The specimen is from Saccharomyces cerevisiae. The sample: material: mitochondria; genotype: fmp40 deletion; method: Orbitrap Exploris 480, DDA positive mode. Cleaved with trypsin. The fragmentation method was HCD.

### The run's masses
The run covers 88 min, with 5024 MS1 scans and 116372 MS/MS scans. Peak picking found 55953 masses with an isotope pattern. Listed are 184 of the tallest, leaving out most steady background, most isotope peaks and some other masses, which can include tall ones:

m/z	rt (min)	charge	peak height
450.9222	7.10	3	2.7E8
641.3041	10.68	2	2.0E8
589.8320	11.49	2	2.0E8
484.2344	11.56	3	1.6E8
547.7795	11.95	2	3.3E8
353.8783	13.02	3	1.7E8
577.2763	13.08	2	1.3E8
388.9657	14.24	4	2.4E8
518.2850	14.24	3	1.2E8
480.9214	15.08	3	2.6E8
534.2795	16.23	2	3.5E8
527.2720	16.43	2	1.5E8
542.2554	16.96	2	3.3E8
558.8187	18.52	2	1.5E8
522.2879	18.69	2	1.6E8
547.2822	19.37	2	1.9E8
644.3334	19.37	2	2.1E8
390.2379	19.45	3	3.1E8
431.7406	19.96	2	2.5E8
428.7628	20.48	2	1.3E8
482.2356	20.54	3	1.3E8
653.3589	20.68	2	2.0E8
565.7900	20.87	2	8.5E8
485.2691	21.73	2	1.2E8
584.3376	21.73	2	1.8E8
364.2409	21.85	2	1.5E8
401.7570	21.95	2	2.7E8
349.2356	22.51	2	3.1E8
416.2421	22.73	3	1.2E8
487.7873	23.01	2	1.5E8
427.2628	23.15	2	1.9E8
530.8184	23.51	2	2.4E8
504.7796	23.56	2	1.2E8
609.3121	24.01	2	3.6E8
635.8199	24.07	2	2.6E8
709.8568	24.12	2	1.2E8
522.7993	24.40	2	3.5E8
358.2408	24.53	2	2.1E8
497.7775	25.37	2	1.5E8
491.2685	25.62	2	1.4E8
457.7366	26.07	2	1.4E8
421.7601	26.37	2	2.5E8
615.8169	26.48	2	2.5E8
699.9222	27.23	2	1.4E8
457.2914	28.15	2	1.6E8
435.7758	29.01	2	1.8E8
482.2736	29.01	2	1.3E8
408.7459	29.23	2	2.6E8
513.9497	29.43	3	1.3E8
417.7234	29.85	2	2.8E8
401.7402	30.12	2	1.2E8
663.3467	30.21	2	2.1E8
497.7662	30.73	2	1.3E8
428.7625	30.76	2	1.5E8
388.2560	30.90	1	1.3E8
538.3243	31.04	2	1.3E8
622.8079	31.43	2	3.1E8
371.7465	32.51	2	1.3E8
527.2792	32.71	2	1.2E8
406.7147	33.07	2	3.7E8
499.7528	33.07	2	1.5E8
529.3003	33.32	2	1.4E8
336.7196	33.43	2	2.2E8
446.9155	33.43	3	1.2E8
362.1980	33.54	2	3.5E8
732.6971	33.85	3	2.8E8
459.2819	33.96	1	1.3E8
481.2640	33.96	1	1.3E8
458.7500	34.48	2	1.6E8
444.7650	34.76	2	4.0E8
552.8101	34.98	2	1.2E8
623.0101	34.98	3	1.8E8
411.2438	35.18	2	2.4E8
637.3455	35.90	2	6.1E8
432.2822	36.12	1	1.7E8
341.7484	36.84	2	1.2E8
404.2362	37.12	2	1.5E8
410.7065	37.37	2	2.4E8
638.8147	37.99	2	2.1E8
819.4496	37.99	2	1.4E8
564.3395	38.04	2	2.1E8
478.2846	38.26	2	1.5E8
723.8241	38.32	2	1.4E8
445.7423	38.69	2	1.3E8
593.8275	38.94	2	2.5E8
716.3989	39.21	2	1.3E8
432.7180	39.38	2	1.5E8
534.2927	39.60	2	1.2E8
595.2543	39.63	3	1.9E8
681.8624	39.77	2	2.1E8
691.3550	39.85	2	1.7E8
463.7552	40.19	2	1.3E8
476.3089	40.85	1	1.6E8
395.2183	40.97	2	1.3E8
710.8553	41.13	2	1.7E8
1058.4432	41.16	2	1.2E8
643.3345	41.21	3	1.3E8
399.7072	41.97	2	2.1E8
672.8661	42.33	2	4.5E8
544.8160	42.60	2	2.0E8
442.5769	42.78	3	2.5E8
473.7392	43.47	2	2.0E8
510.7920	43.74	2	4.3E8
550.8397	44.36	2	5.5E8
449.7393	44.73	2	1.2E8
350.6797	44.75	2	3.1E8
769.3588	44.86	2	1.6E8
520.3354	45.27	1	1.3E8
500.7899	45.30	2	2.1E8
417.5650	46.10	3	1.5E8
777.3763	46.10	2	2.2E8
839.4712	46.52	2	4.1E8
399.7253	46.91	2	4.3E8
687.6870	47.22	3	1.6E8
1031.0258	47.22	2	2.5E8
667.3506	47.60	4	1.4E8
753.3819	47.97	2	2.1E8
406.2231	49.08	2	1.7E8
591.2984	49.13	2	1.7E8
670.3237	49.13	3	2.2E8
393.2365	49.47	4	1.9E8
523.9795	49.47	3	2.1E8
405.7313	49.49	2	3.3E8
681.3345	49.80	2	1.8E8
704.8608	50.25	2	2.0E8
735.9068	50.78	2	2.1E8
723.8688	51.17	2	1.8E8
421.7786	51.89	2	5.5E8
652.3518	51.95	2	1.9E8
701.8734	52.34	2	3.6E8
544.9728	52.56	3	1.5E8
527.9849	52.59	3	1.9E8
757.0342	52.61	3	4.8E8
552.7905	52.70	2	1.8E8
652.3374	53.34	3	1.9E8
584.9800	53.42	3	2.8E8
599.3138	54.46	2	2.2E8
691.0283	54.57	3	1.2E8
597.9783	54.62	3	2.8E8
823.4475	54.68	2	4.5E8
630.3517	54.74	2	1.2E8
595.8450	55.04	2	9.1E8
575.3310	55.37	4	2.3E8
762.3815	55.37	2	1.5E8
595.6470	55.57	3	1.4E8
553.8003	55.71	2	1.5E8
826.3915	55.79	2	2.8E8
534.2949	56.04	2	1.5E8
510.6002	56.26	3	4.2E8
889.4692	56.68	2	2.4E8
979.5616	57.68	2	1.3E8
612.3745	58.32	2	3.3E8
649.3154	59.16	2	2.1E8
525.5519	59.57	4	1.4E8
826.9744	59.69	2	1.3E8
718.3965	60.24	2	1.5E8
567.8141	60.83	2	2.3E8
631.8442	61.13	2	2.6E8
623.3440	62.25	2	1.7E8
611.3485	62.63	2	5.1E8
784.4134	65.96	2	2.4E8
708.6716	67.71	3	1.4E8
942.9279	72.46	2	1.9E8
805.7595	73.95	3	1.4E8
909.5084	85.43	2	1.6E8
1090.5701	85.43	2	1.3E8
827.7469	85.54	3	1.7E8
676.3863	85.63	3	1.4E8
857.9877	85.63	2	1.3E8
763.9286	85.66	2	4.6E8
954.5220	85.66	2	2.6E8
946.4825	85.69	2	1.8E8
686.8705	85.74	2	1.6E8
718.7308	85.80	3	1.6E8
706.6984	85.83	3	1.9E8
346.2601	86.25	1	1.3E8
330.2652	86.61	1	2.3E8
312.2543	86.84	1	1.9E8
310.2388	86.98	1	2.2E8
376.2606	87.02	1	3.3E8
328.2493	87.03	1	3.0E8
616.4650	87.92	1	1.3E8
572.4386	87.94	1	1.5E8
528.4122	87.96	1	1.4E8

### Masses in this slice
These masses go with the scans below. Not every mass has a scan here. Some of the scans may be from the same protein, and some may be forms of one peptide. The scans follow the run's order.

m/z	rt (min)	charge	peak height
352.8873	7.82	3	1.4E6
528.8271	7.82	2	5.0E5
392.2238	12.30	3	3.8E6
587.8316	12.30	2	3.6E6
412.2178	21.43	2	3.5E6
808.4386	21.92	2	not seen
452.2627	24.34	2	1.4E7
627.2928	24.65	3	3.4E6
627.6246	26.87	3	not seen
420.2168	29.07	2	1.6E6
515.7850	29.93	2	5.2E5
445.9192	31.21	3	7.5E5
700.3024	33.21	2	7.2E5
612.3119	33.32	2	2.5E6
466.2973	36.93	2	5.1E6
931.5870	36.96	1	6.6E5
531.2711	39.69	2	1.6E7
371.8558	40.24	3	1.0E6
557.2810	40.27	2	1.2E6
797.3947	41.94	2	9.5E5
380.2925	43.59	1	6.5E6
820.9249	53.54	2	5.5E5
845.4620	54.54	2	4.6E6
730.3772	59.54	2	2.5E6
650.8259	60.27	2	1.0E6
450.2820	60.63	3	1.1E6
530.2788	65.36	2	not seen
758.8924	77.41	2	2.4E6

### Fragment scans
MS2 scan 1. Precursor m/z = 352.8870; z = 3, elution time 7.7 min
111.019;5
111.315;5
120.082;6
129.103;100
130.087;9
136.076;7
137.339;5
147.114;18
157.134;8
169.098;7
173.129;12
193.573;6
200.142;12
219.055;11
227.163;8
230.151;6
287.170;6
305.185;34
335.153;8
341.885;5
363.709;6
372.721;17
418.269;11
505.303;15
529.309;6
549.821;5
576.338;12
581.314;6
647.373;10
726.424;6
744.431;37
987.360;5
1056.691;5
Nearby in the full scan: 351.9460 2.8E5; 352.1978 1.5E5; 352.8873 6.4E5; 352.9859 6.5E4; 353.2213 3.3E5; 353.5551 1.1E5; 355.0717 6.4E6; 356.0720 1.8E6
Best match: LAKPAASIGTK, 0.99
Protein: ATP-dependent clpX-like chaperone, mitochondrial (MCX1, P38323)
Labelled peaks: y1 at 147.11, y3 at 305.19, y4 at 418.27, y5 at 505.30, y6 at 576.34, y7 at 647.37, y8 at 744.43, y8^2 at 372.72, y1-18 at 129.10, y1-17 at 130.09, y2-18 at 230.15, y3-18 at 287.17, y8-18 at 726.42, a2 at 157.13, int. PA at 169.10, int. AK at 200.14

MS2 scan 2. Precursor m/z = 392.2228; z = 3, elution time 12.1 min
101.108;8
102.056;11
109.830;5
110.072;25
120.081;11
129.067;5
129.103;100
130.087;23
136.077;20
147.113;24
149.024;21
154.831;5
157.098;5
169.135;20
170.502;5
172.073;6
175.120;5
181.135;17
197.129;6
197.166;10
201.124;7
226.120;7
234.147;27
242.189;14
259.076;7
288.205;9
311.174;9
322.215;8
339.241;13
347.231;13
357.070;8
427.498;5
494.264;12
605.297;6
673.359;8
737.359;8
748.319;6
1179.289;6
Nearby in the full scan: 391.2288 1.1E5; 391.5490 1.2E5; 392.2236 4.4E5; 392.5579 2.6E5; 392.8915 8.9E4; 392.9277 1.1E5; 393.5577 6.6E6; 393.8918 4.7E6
Best match: KIPVNEM[Oxidation]ISK, 0.99
Protein: Mitochondrial-processing peptidase subunit alpha (MAS2, P11914)
Labelled peaks: y1 at 147.11, y2 at 234.15, y3 at 347.23, y4 at 494.26, y6 at 737.36, b2 at 242.19, b3 at 339.24, y1-18 at 129.10, y1-17 at 130.09, y5-18 at 605.30, y6-64 at 673.36, b3-17 at 322.22, a1 at 101.11, int. PVN at 311.17, Imm-E at 102.06

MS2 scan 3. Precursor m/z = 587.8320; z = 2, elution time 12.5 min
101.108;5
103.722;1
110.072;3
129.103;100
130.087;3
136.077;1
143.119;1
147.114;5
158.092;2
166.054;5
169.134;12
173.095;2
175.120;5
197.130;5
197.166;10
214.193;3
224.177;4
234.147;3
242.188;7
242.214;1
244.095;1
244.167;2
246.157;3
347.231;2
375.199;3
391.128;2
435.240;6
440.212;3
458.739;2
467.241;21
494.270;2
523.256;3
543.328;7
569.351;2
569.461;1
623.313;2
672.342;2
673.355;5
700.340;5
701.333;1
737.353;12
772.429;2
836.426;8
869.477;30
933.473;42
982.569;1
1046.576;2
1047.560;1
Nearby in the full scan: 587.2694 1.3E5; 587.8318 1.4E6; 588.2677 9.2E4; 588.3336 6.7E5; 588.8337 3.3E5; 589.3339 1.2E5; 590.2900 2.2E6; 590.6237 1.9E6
Same neutral mass as scan 2, in a different charge state and at about the same time. Shared peaks include scan 2's b2, y1, y2, y3, y4 and y6.
Best match: KIPVNEM[Oxidation]ISK, 0.99
Protein: Mitochondrial-processing peptidase subunit alpha (MAS2, P11914)
Labelled peaks: y1 at 147.11, y2 at 234.15, y3 at 347.23, y4 at 494.27, y5 at 623.31, y6 at 737.35, y7 at 836.43, y8 at 933.47, y8^2 at 467.24, y9 at 1046.58, b2 at 242.19, y1-18 at 129.10, y1-17 at 130.09, y6-64 at 673.36, y7-64 at 772.43, y8-64 at 869.48, y8-64^2 at 435.24, y9-64 at 982.57, b2-18 at 224.18, a1 at 101.11, a2 at 214.19, int. PVNEM[Oxidation]I at 700.34

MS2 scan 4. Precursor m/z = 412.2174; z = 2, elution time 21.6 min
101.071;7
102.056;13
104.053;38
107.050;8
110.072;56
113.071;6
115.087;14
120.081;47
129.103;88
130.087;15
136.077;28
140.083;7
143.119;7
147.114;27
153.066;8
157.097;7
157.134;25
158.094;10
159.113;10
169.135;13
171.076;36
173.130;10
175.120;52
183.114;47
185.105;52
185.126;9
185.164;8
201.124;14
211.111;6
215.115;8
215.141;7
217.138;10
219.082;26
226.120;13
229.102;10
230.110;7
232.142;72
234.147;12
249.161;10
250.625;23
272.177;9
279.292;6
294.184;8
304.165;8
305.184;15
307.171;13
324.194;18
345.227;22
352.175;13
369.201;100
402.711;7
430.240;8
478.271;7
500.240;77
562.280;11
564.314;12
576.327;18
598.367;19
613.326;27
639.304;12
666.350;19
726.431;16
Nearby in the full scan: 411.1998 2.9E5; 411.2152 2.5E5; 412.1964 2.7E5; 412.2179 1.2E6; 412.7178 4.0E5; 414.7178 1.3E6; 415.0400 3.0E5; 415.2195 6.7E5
Best match: [Gln->pyro-Glu]-QVLMHGR, 0.99
Protein: Mitochondrial-processing peptidase subunit alpha (MAS2, P11914)
Labelled peaks: y1 at 175.12, y2 at 232.14, y3 at 369.20, y4 at 500.24, y4^2 at 250.63, y5 at 613.33, y5^2 at 307.17, b2 at 211.11, b3 at 324.19, y1-17 at 158.09, y2-17 at 215.12, y3-17 at 352.18, a2 at 183.11, Imm-Q at 101.07, Imm-M at 104.05, Imm-H at 110.07

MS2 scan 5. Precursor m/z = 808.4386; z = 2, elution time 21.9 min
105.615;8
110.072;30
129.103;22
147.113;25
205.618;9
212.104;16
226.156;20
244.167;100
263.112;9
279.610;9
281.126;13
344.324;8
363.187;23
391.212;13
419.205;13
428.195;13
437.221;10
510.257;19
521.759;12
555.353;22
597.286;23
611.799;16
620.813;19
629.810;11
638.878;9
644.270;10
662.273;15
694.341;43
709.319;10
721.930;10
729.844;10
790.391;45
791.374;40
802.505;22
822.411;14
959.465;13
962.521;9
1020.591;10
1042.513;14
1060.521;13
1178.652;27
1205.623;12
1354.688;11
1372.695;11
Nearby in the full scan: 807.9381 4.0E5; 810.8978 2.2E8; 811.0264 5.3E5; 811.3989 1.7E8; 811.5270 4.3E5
Best match: ELGHSANIHTPTIPK with an M+1 precursor, 0.99
Protein: ATP-dependent clpX-like chaperone, mitochondrial (MCX1, P38323)
Labelled peaks: y1 at 147.11, y2 at 244.17, y5 at 555.35, y9 at 1020.59, y11 at 1178.65, b4 at 437.22, b7 at 709.32, b8 at 822.41, b9 at 959.47, b10 at 1060.52, b12^2 at 629.81, y1-18 at 129.10, y2-18 at 226.16, b4-18 at 419.21, b10-18 at 1042.51, b10-18^2 at 521.76, b12-18^2 at 620.81, b13-17 at 1354.69, Imm-H at 110.07

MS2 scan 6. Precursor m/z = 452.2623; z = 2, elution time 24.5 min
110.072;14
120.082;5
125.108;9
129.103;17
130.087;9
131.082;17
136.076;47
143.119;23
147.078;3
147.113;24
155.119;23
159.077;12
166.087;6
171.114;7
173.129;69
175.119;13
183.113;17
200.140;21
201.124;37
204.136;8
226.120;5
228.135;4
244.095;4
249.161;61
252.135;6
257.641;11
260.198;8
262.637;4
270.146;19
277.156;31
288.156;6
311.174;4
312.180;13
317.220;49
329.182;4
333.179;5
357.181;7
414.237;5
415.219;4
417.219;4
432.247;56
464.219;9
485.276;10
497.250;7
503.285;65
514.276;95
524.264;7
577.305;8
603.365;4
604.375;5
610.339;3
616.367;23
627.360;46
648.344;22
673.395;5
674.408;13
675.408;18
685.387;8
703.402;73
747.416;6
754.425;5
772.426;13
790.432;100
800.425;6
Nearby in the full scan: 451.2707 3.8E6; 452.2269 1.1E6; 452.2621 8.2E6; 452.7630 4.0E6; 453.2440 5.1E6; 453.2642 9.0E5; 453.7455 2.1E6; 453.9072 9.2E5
Best match: LSSLAN[Deamidated]GLK, 0.99
Protein: Mitochondrial-processing peptidase subunit alpha (MAS2, P11914)
Labelled peaks: y1 at 147.11, y2 at 260.20, y3 at 317.22, y4 at 432.25, y5 at 503.29, y6 at 616.37, y7 at 703.40, y8 at 790.43, b2 at 201.12, b3 at 288.16, y1-18 at 129.10, y1-17 at 130.09, y4-18 at 414.24, y4-17 at 415.22, y7-18 at 685.39, y8-18 at 772.43, b2-18 at 183.11, b3-18 at 270.15, a2 at 173.13, int. GL-28 at 143.12, int. GL at 171.11, int. AN[Deamidated]G at 244.10, int. LAN[Deamidated]G at 357.18

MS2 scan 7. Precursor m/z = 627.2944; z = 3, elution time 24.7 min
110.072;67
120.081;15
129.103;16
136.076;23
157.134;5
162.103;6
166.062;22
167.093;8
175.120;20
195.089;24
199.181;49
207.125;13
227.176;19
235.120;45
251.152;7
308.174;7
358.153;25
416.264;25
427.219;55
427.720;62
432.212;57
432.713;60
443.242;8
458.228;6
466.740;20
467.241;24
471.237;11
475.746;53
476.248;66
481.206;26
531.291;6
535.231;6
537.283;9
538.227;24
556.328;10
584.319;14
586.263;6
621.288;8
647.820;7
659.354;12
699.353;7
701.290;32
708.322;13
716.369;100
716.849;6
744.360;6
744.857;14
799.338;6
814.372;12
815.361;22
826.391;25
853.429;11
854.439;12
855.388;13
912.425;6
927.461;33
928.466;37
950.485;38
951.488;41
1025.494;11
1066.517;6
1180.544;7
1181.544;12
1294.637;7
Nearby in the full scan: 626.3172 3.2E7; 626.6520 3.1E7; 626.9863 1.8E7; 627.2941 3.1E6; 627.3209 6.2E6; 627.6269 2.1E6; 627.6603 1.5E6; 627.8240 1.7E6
Best match: IADDRDEPIFSGNSESK, 0.90
Protein: ATP-dependent clpX-like chaperone, mitochondrial (MCX1, P38323)
Labelled peaks: y6 at 621.29, y7 at 708.32, y8 at 855.39, b7 at 815.36, b9 at 1025.49, y1-18 at 129.10, y4-18 at 432.21, a2 at 157.13, Imm-F at 120.08

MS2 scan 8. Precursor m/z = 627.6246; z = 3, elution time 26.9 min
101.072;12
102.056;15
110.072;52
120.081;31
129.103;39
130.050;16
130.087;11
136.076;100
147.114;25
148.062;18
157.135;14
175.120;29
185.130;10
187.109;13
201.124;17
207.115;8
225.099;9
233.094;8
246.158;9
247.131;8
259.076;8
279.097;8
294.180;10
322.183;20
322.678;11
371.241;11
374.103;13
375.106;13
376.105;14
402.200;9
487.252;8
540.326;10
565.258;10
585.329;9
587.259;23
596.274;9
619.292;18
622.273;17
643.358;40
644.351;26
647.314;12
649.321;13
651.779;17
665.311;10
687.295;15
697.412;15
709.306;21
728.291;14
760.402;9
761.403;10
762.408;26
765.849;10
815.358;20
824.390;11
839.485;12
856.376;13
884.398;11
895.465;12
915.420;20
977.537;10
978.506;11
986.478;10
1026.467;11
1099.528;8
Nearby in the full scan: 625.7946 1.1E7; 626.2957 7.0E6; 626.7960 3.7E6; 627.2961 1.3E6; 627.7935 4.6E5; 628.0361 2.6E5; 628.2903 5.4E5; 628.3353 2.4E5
Compared with scan 7, this peptide measures about 0.99 Da heavier. The peaks in common include scan 7's b7. Moved by the same mass: scan 7's y6 to 622.27, y7 to 709.31, y8 to 856.38.
Best match: IADDRDEPIFSGN[Deamidated]SESK, 0.90
Protein: ATP-dependent clpX-like chaperone, mitochondrial (MCX1, P38323)
Labelled peaks: y1 at 147.11, y5 at 565.26, y6 at 622.27, y7 at 709.31, y8 at 856.38, y16^2 at 884.40, b2 at 185.13, b7 at 815.36, y1-18 at 129.10, y1-17 at 130.09, a2 at 157.14, Imm-E at 102.06, Imm-F at 120.08

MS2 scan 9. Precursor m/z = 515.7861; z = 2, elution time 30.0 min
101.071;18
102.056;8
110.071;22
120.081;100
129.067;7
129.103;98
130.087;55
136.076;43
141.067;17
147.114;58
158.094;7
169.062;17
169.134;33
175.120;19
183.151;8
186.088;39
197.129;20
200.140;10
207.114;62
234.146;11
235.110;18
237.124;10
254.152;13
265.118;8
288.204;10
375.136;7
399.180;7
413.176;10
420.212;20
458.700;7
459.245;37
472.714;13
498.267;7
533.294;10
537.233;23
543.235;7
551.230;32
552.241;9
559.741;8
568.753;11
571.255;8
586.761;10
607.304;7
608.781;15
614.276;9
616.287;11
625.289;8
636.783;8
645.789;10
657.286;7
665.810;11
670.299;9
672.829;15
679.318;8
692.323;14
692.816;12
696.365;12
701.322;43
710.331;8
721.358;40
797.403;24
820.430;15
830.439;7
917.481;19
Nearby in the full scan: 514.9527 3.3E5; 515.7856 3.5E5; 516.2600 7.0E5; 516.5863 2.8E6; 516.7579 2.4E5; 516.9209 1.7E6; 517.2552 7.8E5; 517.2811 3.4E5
Best match: IPVNEMISK, 0.99
Protein: Mitochondrial-processing peptidase subunit alpha (MAS2, P11914)
Labelled peaks: y1 at 147.11, y2 at 234.15, y6 at 721.36, y7 at 820.43, y8 at 917.48, y8^2 at 459.25, y1-18 at 129.10, y1-17 at 130.09, a2 at 183.15, int. NEM at 375.14, int. PVNEM at 571.26, Imm-E at 102.06

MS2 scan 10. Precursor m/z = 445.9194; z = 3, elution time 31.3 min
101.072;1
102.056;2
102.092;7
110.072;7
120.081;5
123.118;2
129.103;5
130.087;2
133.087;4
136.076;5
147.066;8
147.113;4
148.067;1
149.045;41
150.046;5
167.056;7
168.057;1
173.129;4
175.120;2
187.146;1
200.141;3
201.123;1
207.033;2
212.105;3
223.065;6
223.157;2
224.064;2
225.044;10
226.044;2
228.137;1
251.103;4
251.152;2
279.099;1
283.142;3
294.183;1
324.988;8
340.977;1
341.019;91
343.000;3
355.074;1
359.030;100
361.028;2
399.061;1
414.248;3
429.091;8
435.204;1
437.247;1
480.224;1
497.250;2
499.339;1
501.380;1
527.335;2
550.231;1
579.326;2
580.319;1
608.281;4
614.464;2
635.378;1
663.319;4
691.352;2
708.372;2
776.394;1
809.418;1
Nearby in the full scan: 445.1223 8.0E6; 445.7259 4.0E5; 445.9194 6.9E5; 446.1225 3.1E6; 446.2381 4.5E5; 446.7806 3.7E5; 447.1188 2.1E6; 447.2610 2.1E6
Best match: RGISLTEFEKR, 0.90
Protein: Uncharacterized protein YDL157C, mitochondrial (YDL157C, Q12082)
Labelled peaks: y1 at 175.12, y4 at 579.33, y5 at 708.37, y6 at 809.42, b4 at 414.25, b5 at 527.34, a5 at 499.34, Imm-E at 102.06, Imm-F at 120.08

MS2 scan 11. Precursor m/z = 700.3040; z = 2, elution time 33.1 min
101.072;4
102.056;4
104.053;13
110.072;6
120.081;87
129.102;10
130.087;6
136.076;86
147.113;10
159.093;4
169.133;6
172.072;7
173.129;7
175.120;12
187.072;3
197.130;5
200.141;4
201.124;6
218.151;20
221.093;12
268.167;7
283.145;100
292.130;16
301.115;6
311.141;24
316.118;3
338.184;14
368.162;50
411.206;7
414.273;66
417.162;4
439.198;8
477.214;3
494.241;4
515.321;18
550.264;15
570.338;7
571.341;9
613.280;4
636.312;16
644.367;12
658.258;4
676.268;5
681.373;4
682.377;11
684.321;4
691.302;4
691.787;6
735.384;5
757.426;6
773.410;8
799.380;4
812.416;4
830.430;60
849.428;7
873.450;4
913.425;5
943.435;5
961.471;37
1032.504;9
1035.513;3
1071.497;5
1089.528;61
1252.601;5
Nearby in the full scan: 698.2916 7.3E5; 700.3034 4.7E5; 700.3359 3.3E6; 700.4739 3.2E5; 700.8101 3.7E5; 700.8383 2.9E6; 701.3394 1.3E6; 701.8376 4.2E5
Best match: GNEWNVGYTGM[Oxidation]R, 0.90
Protein: Maintenance of telomere capping protein 3, mitochondrial (MTC3, P53077)
Labelled peaks: y1 at 175.12, y7 at 799.38, y8 at 913.43, b2 at 172.07, b3 at 301.12, y6-64 at 636.31, y7-64 at 735.38, y8-64 at 849.43, prec-18^2 at 691.30, Imm-E at 102.06, Imm-M at 104.05, Imm-Y at 136.08, Imm-W at 159.09

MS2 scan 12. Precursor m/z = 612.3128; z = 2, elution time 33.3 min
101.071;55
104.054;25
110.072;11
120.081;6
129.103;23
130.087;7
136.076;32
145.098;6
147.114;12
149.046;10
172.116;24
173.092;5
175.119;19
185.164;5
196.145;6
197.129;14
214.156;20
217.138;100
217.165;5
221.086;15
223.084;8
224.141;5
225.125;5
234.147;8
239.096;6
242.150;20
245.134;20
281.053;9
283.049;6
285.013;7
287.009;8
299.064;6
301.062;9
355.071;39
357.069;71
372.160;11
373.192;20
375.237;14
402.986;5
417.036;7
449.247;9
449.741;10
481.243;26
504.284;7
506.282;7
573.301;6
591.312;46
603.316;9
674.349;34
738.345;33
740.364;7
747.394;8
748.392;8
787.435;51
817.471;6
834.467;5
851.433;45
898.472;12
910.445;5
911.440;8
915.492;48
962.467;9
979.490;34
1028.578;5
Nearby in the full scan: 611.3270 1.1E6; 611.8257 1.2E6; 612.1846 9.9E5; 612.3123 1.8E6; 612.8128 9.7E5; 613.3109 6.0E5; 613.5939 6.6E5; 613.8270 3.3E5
Best match: MLQLM[Oxidation]SETVR, 0.99
Protein: Mitochondrial-processing peptidase subunit alpha (MAS2, P11914)
Labelled peaks: y1 at 175.12, y3 at 375.24, y4 at 504.28, y5 at 591.31, y6 at 738.35, y7 at 851.43, y8 at 979.49, b2 at 245.13, b3 at 373.19, y5-18 at 573.30, y6-64 at 674.35, y7-64 at 787.44, y8-64 at 915.49, y8-17 at 962.47, y8-18^2 at 481.24, y9-64 at 1028.58, a2 at 217.14, prec-18^2 at 603.32, Imm-Q at 101.07, Imm-M at 104.05

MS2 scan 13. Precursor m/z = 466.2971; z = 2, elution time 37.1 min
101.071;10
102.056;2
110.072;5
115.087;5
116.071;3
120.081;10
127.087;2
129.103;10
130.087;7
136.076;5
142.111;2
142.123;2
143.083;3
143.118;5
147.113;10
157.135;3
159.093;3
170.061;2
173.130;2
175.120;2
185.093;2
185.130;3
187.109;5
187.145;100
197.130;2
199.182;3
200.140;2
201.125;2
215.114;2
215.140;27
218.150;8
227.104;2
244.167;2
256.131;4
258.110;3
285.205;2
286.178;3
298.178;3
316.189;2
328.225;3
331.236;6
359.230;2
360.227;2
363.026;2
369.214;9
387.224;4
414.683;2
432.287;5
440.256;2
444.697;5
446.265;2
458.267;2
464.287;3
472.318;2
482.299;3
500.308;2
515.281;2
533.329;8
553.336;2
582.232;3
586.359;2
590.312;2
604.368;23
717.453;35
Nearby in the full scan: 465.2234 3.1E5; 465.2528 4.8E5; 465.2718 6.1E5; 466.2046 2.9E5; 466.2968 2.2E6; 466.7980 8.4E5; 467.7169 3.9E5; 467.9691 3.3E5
Best match: TLLATTLAK, 0.99
Protein: ATP-dependent clpX-like chaperone, mitochondrial (MCX1, P38323)
Labelled peaks: y1 at 147.11, y2 at 218.15, y3 at 331.24, y4 at 432.29, y5 at 533.33, y6 at 604.37, y7 at 717.45, y7^2 at 359.23, b2 at 215.14, b3 at 328.23, b5 at 500.31, y1-18 at 129.10, y1-17 at 130.09, y2-18 at 200.14, y2-17 at 201.13, y6-18 at 586.36, b2-18 at 197.13, b5-18 at 482.30, a2 at 187.15, a5 at 472.32, int. LA-28 at 157.14, int. LA at 185.13, int. LAT at 286.18, int. TTL-18 at 298.18, int. TTL at 316.19, int. LATT at 387.22

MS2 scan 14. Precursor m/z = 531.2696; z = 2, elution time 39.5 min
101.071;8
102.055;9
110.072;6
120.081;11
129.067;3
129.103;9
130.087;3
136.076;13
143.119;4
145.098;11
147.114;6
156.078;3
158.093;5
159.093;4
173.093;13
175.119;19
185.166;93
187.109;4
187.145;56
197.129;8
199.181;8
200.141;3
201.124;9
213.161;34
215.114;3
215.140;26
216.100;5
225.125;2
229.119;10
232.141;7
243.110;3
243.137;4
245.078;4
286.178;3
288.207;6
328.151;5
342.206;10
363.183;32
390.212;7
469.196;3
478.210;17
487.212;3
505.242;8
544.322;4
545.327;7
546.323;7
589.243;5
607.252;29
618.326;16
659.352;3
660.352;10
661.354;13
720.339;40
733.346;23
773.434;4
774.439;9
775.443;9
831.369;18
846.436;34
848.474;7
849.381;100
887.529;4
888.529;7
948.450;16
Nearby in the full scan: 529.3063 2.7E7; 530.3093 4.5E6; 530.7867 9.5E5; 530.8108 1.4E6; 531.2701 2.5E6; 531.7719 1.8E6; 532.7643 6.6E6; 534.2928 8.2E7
Best match: LVELEDMGR, 0.99
Protein: Mitochondrial-processing peptidase subunit alpha (MAS2, P11914)
Labelled peaks: y1 at 175.12, y2 at 232.14, y3 at 363.18, y4 at 478.21, y5 at 607.25, y6 at 720.34, y7 at 849.38, y8 at 948.45, b2 at 213.16, b3 at 342.21, y1-17 at 158.09, y2-17 at 215.11, y5-18 at 589.24, y7-18 at 831.37, a2 at 185.17, int. VE-28 at 201.12, int. EL-18 at 225.13, int. VE at 229.12, int. EL at 243.14, int. ED at 245.08, Imm-E at 102.06
Apparently also in the isolation window: TLLDIDNTR (2+), giving b2 at 215.14, y3 at 390.21, y4 at 505.24, y5 at 618.33, y6 at 733.35, y7 at 846.44

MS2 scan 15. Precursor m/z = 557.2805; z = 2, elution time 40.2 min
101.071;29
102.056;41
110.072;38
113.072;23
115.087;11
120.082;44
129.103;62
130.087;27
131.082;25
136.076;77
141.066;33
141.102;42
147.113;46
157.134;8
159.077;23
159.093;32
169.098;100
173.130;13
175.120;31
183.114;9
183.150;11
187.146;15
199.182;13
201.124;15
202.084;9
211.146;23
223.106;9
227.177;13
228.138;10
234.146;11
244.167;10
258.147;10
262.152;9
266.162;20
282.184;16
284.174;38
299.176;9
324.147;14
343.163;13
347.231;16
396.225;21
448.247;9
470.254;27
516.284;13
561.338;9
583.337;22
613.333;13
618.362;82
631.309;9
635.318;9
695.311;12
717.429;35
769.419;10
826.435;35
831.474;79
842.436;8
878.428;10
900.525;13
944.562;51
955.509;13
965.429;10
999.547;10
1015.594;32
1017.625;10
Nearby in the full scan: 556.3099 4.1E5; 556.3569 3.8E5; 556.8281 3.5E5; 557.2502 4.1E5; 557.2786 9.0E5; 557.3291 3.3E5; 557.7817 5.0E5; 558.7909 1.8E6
Best match: GTEGWLWHK, 0.99
Protein: Uncharacterized protein YDL157C, mitochondrial (YDL157C, Q12082)
Labelled peaks: y1 at 147.11, y2 at 284.17, y3 at 470.25, y4 at 583.34, y5 at 769.42, y6 at 826.44, b2 at 159.08, y1-18 at 129.10, y1-17 at 130.09, y2-18 at 266.16, b2-18 at 141.07, a2 at 131.08, Imm-E at 102.06, Imm-H at 110.07, Imm-W at 159.09

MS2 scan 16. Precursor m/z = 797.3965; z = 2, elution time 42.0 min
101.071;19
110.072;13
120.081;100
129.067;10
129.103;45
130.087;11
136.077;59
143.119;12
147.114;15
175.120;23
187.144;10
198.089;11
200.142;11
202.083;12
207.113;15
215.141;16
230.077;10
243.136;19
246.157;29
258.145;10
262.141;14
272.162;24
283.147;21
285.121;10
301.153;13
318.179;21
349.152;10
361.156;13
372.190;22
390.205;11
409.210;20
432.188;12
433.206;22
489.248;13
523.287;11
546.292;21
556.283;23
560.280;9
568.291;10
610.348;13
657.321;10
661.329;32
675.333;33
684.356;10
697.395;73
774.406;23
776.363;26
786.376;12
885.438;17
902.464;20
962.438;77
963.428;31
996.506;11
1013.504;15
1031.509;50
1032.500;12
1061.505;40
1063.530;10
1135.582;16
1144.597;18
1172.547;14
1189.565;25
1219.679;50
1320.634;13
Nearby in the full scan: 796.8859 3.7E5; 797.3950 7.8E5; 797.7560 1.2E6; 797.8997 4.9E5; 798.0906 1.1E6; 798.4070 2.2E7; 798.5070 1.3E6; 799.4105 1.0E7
Best match: FSNTLEQVELDNGK, 0.99
Protein: ATP-dependent clpX-like chaperone, mitochondrial (MCX1, P38323)
Labelled peaks: y1 at 147.11, y3 at 318.18, y4 at 433.21, y5 at 546.29, y6 at 675.33, y7 at 774.41, y8 at 902.46, y9 at 1031.51, y10 at 1144.60, b3 at 349.15, y1-18 at 129.10, y1-17 at 130.09, y3-17 at 301.15, y6-18 at 657.32, y8-17 at 885.44, y9-18 at 1013.50, b4-18 at 432.19, a2 at 207.11, Imm-Q at 101.07, Imm-F at 120.08

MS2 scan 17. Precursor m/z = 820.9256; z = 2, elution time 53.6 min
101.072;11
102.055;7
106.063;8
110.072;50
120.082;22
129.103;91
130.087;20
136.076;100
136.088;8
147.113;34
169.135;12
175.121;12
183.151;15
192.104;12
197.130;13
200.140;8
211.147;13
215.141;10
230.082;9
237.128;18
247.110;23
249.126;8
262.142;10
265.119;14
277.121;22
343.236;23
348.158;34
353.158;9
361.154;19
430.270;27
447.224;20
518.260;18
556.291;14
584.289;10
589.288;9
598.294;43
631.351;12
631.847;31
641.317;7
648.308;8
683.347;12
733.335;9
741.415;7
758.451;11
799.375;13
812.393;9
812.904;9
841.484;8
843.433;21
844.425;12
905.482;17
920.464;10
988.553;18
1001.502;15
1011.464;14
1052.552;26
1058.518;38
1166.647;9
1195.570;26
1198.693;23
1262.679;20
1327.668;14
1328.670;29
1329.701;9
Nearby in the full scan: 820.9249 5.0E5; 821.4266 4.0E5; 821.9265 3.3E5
Best match: YTNPLFM[Oxidation]QSISPVK, 0.99
Protein: SRP-independent targeting protein 3 (PHO88, P38264)
Labelled peaks: y1 at 147.11, y3 at 343.24, y4 at 430.27, y7 at 758.45, y8 at 905.48, y9 at 1052.55, y11 at 1262.68, y11^2 at 631.85, b2 at 265.12, b8 at 1011.46, y1-18 at 129.10, y1-17 at 130.09, y7-17 at 741.42, y8-64 at 841.48, y9-64 at 988.55, y9-17^2 at 518.26, y11-64 at 1198.69, b2-18 at 247.11, b3-18 at 361.15, a2 at 237.13, Imm-Q at 101.07, Imm-F at 120.08, Imm-Y at 136.08

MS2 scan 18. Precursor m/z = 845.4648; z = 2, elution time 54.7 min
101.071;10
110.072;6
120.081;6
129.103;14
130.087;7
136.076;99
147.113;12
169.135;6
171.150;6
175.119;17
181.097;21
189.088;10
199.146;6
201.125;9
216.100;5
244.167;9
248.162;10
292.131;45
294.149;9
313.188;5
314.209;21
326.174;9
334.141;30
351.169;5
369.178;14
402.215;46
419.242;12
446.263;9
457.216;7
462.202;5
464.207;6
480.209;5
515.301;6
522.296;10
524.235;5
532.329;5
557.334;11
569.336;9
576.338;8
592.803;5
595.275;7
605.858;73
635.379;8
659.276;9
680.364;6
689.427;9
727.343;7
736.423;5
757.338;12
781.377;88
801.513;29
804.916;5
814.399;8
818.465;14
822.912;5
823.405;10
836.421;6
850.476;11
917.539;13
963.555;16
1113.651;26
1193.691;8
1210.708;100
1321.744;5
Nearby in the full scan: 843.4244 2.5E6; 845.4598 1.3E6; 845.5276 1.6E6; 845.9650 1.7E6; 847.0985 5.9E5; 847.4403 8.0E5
Best match: STYQPPVVEITNITK, 0.99
Protein: Maintenance of telomere capping protein 3, mitochondrial (MTC3, P53077)
Labelled peaks: y1 at 147.11, y2 at 248.16, y5 at 576.34, y6 at 689.43, y7 at 818.47, y8 at 917.54, y10 at 1113.65, y10^2 at 557.33, y11 at 1210.71, y11^2 at 605.86, b2 at 189.09, b4 at 480.21, y1-18 at 129.10, y1-17 at 130.09, y11-17 at 1193.69, y12-17 at 1321.74, b3-18 at 334.14, b4-18 at 462.20, int. VV-28 at 171.15, int. VV at 199.15, int. TN at 216.10, int. YQ at 292.13, int. PPVVE at 522.30, int. PPVVEI at 635.38, Imm-Q at 101.07, Imm-Y at 136.08

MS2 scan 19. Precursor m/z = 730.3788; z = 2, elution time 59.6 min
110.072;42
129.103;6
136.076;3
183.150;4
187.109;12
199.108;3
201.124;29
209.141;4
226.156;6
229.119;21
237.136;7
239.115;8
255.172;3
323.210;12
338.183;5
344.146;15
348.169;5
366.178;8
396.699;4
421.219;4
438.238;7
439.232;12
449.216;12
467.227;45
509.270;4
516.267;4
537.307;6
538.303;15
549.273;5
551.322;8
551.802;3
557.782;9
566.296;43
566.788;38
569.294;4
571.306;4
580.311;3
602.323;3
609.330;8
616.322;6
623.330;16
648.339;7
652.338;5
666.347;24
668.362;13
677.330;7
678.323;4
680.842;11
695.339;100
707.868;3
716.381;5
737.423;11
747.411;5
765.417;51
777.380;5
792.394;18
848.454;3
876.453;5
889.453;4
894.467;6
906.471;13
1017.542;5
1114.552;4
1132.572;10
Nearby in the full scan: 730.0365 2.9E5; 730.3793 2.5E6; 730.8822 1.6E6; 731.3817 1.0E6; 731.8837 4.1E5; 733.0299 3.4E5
Best match: VDLEIHSLYDQK, 0.85; alternatively something else, 0.15
Protein: Uncharacterized protein YEL025C (YEL025C, P39991)
Labelled peaks: y5 at 666.35, y9 at 1132.57, y9^2 at 566.79, y10^2 at 623.33, y11^2 at 680.84, y1-18 at 129.10, y5-18 at 648.34, y9-18 at 1114.55, y9-18^2 at 557.78, a2 at 187.11, int. IHS at 338.18, int. EIHS at 467.23, Imm-H at 110.07, Imm-Y at 136.08

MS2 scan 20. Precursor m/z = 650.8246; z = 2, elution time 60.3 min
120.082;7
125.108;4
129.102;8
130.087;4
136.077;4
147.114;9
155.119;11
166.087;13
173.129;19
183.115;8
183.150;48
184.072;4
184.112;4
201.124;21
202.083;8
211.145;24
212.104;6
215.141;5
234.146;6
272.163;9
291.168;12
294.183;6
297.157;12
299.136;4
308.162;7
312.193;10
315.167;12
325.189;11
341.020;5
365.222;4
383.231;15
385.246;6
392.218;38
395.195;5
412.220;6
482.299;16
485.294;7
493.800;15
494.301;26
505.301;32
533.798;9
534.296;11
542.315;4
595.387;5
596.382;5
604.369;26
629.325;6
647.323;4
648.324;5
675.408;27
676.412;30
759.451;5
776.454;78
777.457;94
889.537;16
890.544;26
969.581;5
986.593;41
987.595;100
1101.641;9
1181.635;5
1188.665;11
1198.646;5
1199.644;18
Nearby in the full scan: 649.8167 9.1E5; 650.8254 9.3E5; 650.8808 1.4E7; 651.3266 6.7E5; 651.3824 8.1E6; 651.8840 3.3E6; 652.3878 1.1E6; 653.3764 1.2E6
Best match: no reliable match

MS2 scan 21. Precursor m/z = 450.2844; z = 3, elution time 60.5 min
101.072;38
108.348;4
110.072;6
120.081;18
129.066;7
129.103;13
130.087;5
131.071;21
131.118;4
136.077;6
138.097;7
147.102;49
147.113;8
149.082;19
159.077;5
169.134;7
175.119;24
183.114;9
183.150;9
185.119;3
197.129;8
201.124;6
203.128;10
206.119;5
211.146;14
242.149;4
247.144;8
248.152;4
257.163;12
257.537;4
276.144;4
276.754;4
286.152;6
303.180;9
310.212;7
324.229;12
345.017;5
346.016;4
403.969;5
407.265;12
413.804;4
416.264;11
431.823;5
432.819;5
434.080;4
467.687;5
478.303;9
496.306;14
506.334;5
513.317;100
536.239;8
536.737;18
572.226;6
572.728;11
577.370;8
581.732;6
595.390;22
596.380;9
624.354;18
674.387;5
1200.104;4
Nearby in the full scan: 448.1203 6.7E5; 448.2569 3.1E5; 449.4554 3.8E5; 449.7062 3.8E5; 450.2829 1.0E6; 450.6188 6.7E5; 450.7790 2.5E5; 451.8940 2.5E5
Best match: VPIITALQPLQR, 0.99
Protein: ATP-dependent clpX-like chaperone, mitochondrial (MCX1, P38323)
Labelled peaks: y1 at 175.12, y2 at 303.18, y3 at 416.26, y4 at 513.32, y4^2 at 257.16, b2 at 197.13, b3 at 310.21, b6 at 595.39, y2-17 at 286.15, y5-17 at 624.35, b5-18 at 506.33, b6-18 at 577.37, a2 at 169.13, int. PII at 324.23, Imm-Q at 101.07

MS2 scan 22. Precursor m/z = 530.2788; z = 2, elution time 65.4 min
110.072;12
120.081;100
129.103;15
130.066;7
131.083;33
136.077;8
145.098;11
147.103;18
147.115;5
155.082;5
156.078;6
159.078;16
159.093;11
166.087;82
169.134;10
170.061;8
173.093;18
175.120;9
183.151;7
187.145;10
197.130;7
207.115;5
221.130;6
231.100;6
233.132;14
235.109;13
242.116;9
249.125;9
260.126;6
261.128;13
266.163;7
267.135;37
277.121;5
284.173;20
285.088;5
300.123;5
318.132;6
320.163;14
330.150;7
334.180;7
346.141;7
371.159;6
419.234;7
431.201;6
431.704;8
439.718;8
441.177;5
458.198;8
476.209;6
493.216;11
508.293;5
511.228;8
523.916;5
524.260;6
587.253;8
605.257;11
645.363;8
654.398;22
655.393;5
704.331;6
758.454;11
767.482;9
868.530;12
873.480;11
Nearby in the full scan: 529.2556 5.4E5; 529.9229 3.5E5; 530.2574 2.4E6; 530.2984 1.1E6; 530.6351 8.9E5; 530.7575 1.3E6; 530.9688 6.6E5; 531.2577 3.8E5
Best match: WDIEEVIR, 0.90
Protein: Serine palmitoyltransferase 2 (LCB2, P40970)
Labelled peaks: y1 at 175.12, y5 at 645.36, y6 at 758.45, y7 at 873.48, Imm-W at 159.09

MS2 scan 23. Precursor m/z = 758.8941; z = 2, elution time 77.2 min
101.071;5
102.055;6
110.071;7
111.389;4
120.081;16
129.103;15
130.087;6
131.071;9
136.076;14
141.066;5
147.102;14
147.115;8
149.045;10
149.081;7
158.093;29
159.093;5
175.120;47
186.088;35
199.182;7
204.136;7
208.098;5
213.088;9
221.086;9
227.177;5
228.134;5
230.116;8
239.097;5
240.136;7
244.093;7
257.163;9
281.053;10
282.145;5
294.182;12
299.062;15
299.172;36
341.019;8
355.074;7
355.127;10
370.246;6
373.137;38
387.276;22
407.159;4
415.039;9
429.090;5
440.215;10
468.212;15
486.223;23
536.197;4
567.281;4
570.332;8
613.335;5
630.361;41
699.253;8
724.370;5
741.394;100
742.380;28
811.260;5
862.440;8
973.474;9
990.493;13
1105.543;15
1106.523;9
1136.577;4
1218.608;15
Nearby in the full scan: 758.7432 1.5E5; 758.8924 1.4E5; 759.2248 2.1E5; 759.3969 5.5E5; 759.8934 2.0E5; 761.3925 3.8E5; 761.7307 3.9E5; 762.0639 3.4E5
Best match: NALLDQYEYIFK, 0.99
Protein: ATP-dependent clpX-like chaperone, mitochondrial (MCX1, P38323)
Labelled peaks: y1 at 147.12, y2 at 294.18, y4 at 570.33, y6 at 862.44, y7 at 990.49, y9 at 1218.61, b2 at 186.09, b3 at 299.17, y1-18 at 129.10, y1-17 at 130.09, y7-17 at 973.47, b3-17 at 282.15, a2 at 158.09, int. DQY at 407.16, int. DQYE at 536.20, Imm-Q at 101.07, Imm-E at 102.06, Imm-F at 120.08, Imm-Y at 136.08

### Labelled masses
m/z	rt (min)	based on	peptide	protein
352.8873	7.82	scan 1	LAKPAASIGTK	MCX1
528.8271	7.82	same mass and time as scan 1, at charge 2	LAKPAASIGTK	MCX1
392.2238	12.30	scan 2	KIPVNEM[Oxidation]ISK	MAS2
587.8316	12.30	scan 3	KIPVNEM[Oxidation]ISK	MAS2
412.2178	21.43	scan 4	[Gln->pyro-Glu]-QVLMHGR	MAS2
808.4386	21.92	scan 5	ELGHSANIHTPTIPK with an M+1 precursor	MCX1
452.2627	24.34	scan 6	LSSLAN[Deamidated]GLK	MAS2
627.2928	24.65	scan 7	IADDRDEPIFSGNSESK	MCX1
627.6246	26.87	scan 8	IADDRDEPIFSGN[Deamidated]SESK	MCX1
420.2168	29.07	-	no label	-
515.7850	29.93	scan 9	IPVNEMISK	MAS2
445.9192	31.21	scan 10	RGISLTEFEKR	YDL157C
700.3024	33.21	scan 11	GNEWNVGYTGM[Oxidation]R	MTC3
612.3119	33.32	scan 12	MLQLM[Oxidation]SETVR	MAS2
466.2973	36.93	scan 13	TLLATTLAK	MCX1
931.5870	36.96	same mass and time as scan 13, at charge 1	TLLATTLAK	MCX1
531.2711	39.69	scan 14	LVELEDMGR	MAS2
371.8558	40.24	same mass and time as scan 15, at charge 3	GTEGWLWHK	YDL157C
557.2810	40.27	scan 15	GTEGWLWHK	YDL157C
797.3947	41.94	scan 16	FSNTLEQVELDNGK	MCX1
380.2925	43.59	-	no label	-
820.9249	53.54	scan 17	YTNPLFM[Oxidation]QSISPVK	PHO88
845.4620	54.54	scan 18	STYQPPVVEITNITK	MTC3
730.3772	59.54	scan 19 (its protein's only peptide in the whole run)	VDLEIHSLYDQK	YEL025C (rests on one peptide)
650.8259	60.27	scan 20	no label	-
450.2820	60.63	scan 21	VPIITALQPLQR	MCX1
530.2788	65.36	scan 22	WDIEEVIR	LCB2
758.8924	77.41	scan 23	NALLDQYEYIFK	MCX1

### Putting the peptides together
- Scans 1, 5, 7, 8, 13, 16, 21 and 23: 7 peptides of ATP-dependent clpX-like chaperone, mitochondrial (MCX1, P38323). These scans cover residues 92-108, 147-155, 210-220, 324-337, 363-374, 386-397 and 502-516 of its 520 residues.
- Scans 2, 3, 4, 6, 9, 12 and 14: 6 peptides of Mitochondrial-processing peptidase subunit alpha (MAS2, P11914). These scans cover residues 21-29, 114-123 and 386-411 of its 482 residues.
- Scans 10 and 15: 2 peptides of Uncharacterized protein YDL157C, mitochondrial (YDL157C, Q12082). These scans cover residues 57-67 and 91-99 of its 118 residues.
- Scans 11 and 18: 2 peptides of Maintenance of telomere capping protein 3, mitochondrial (MTC3, P53077). These scans cover residues 16-30 and 80-91 of its 123 residues.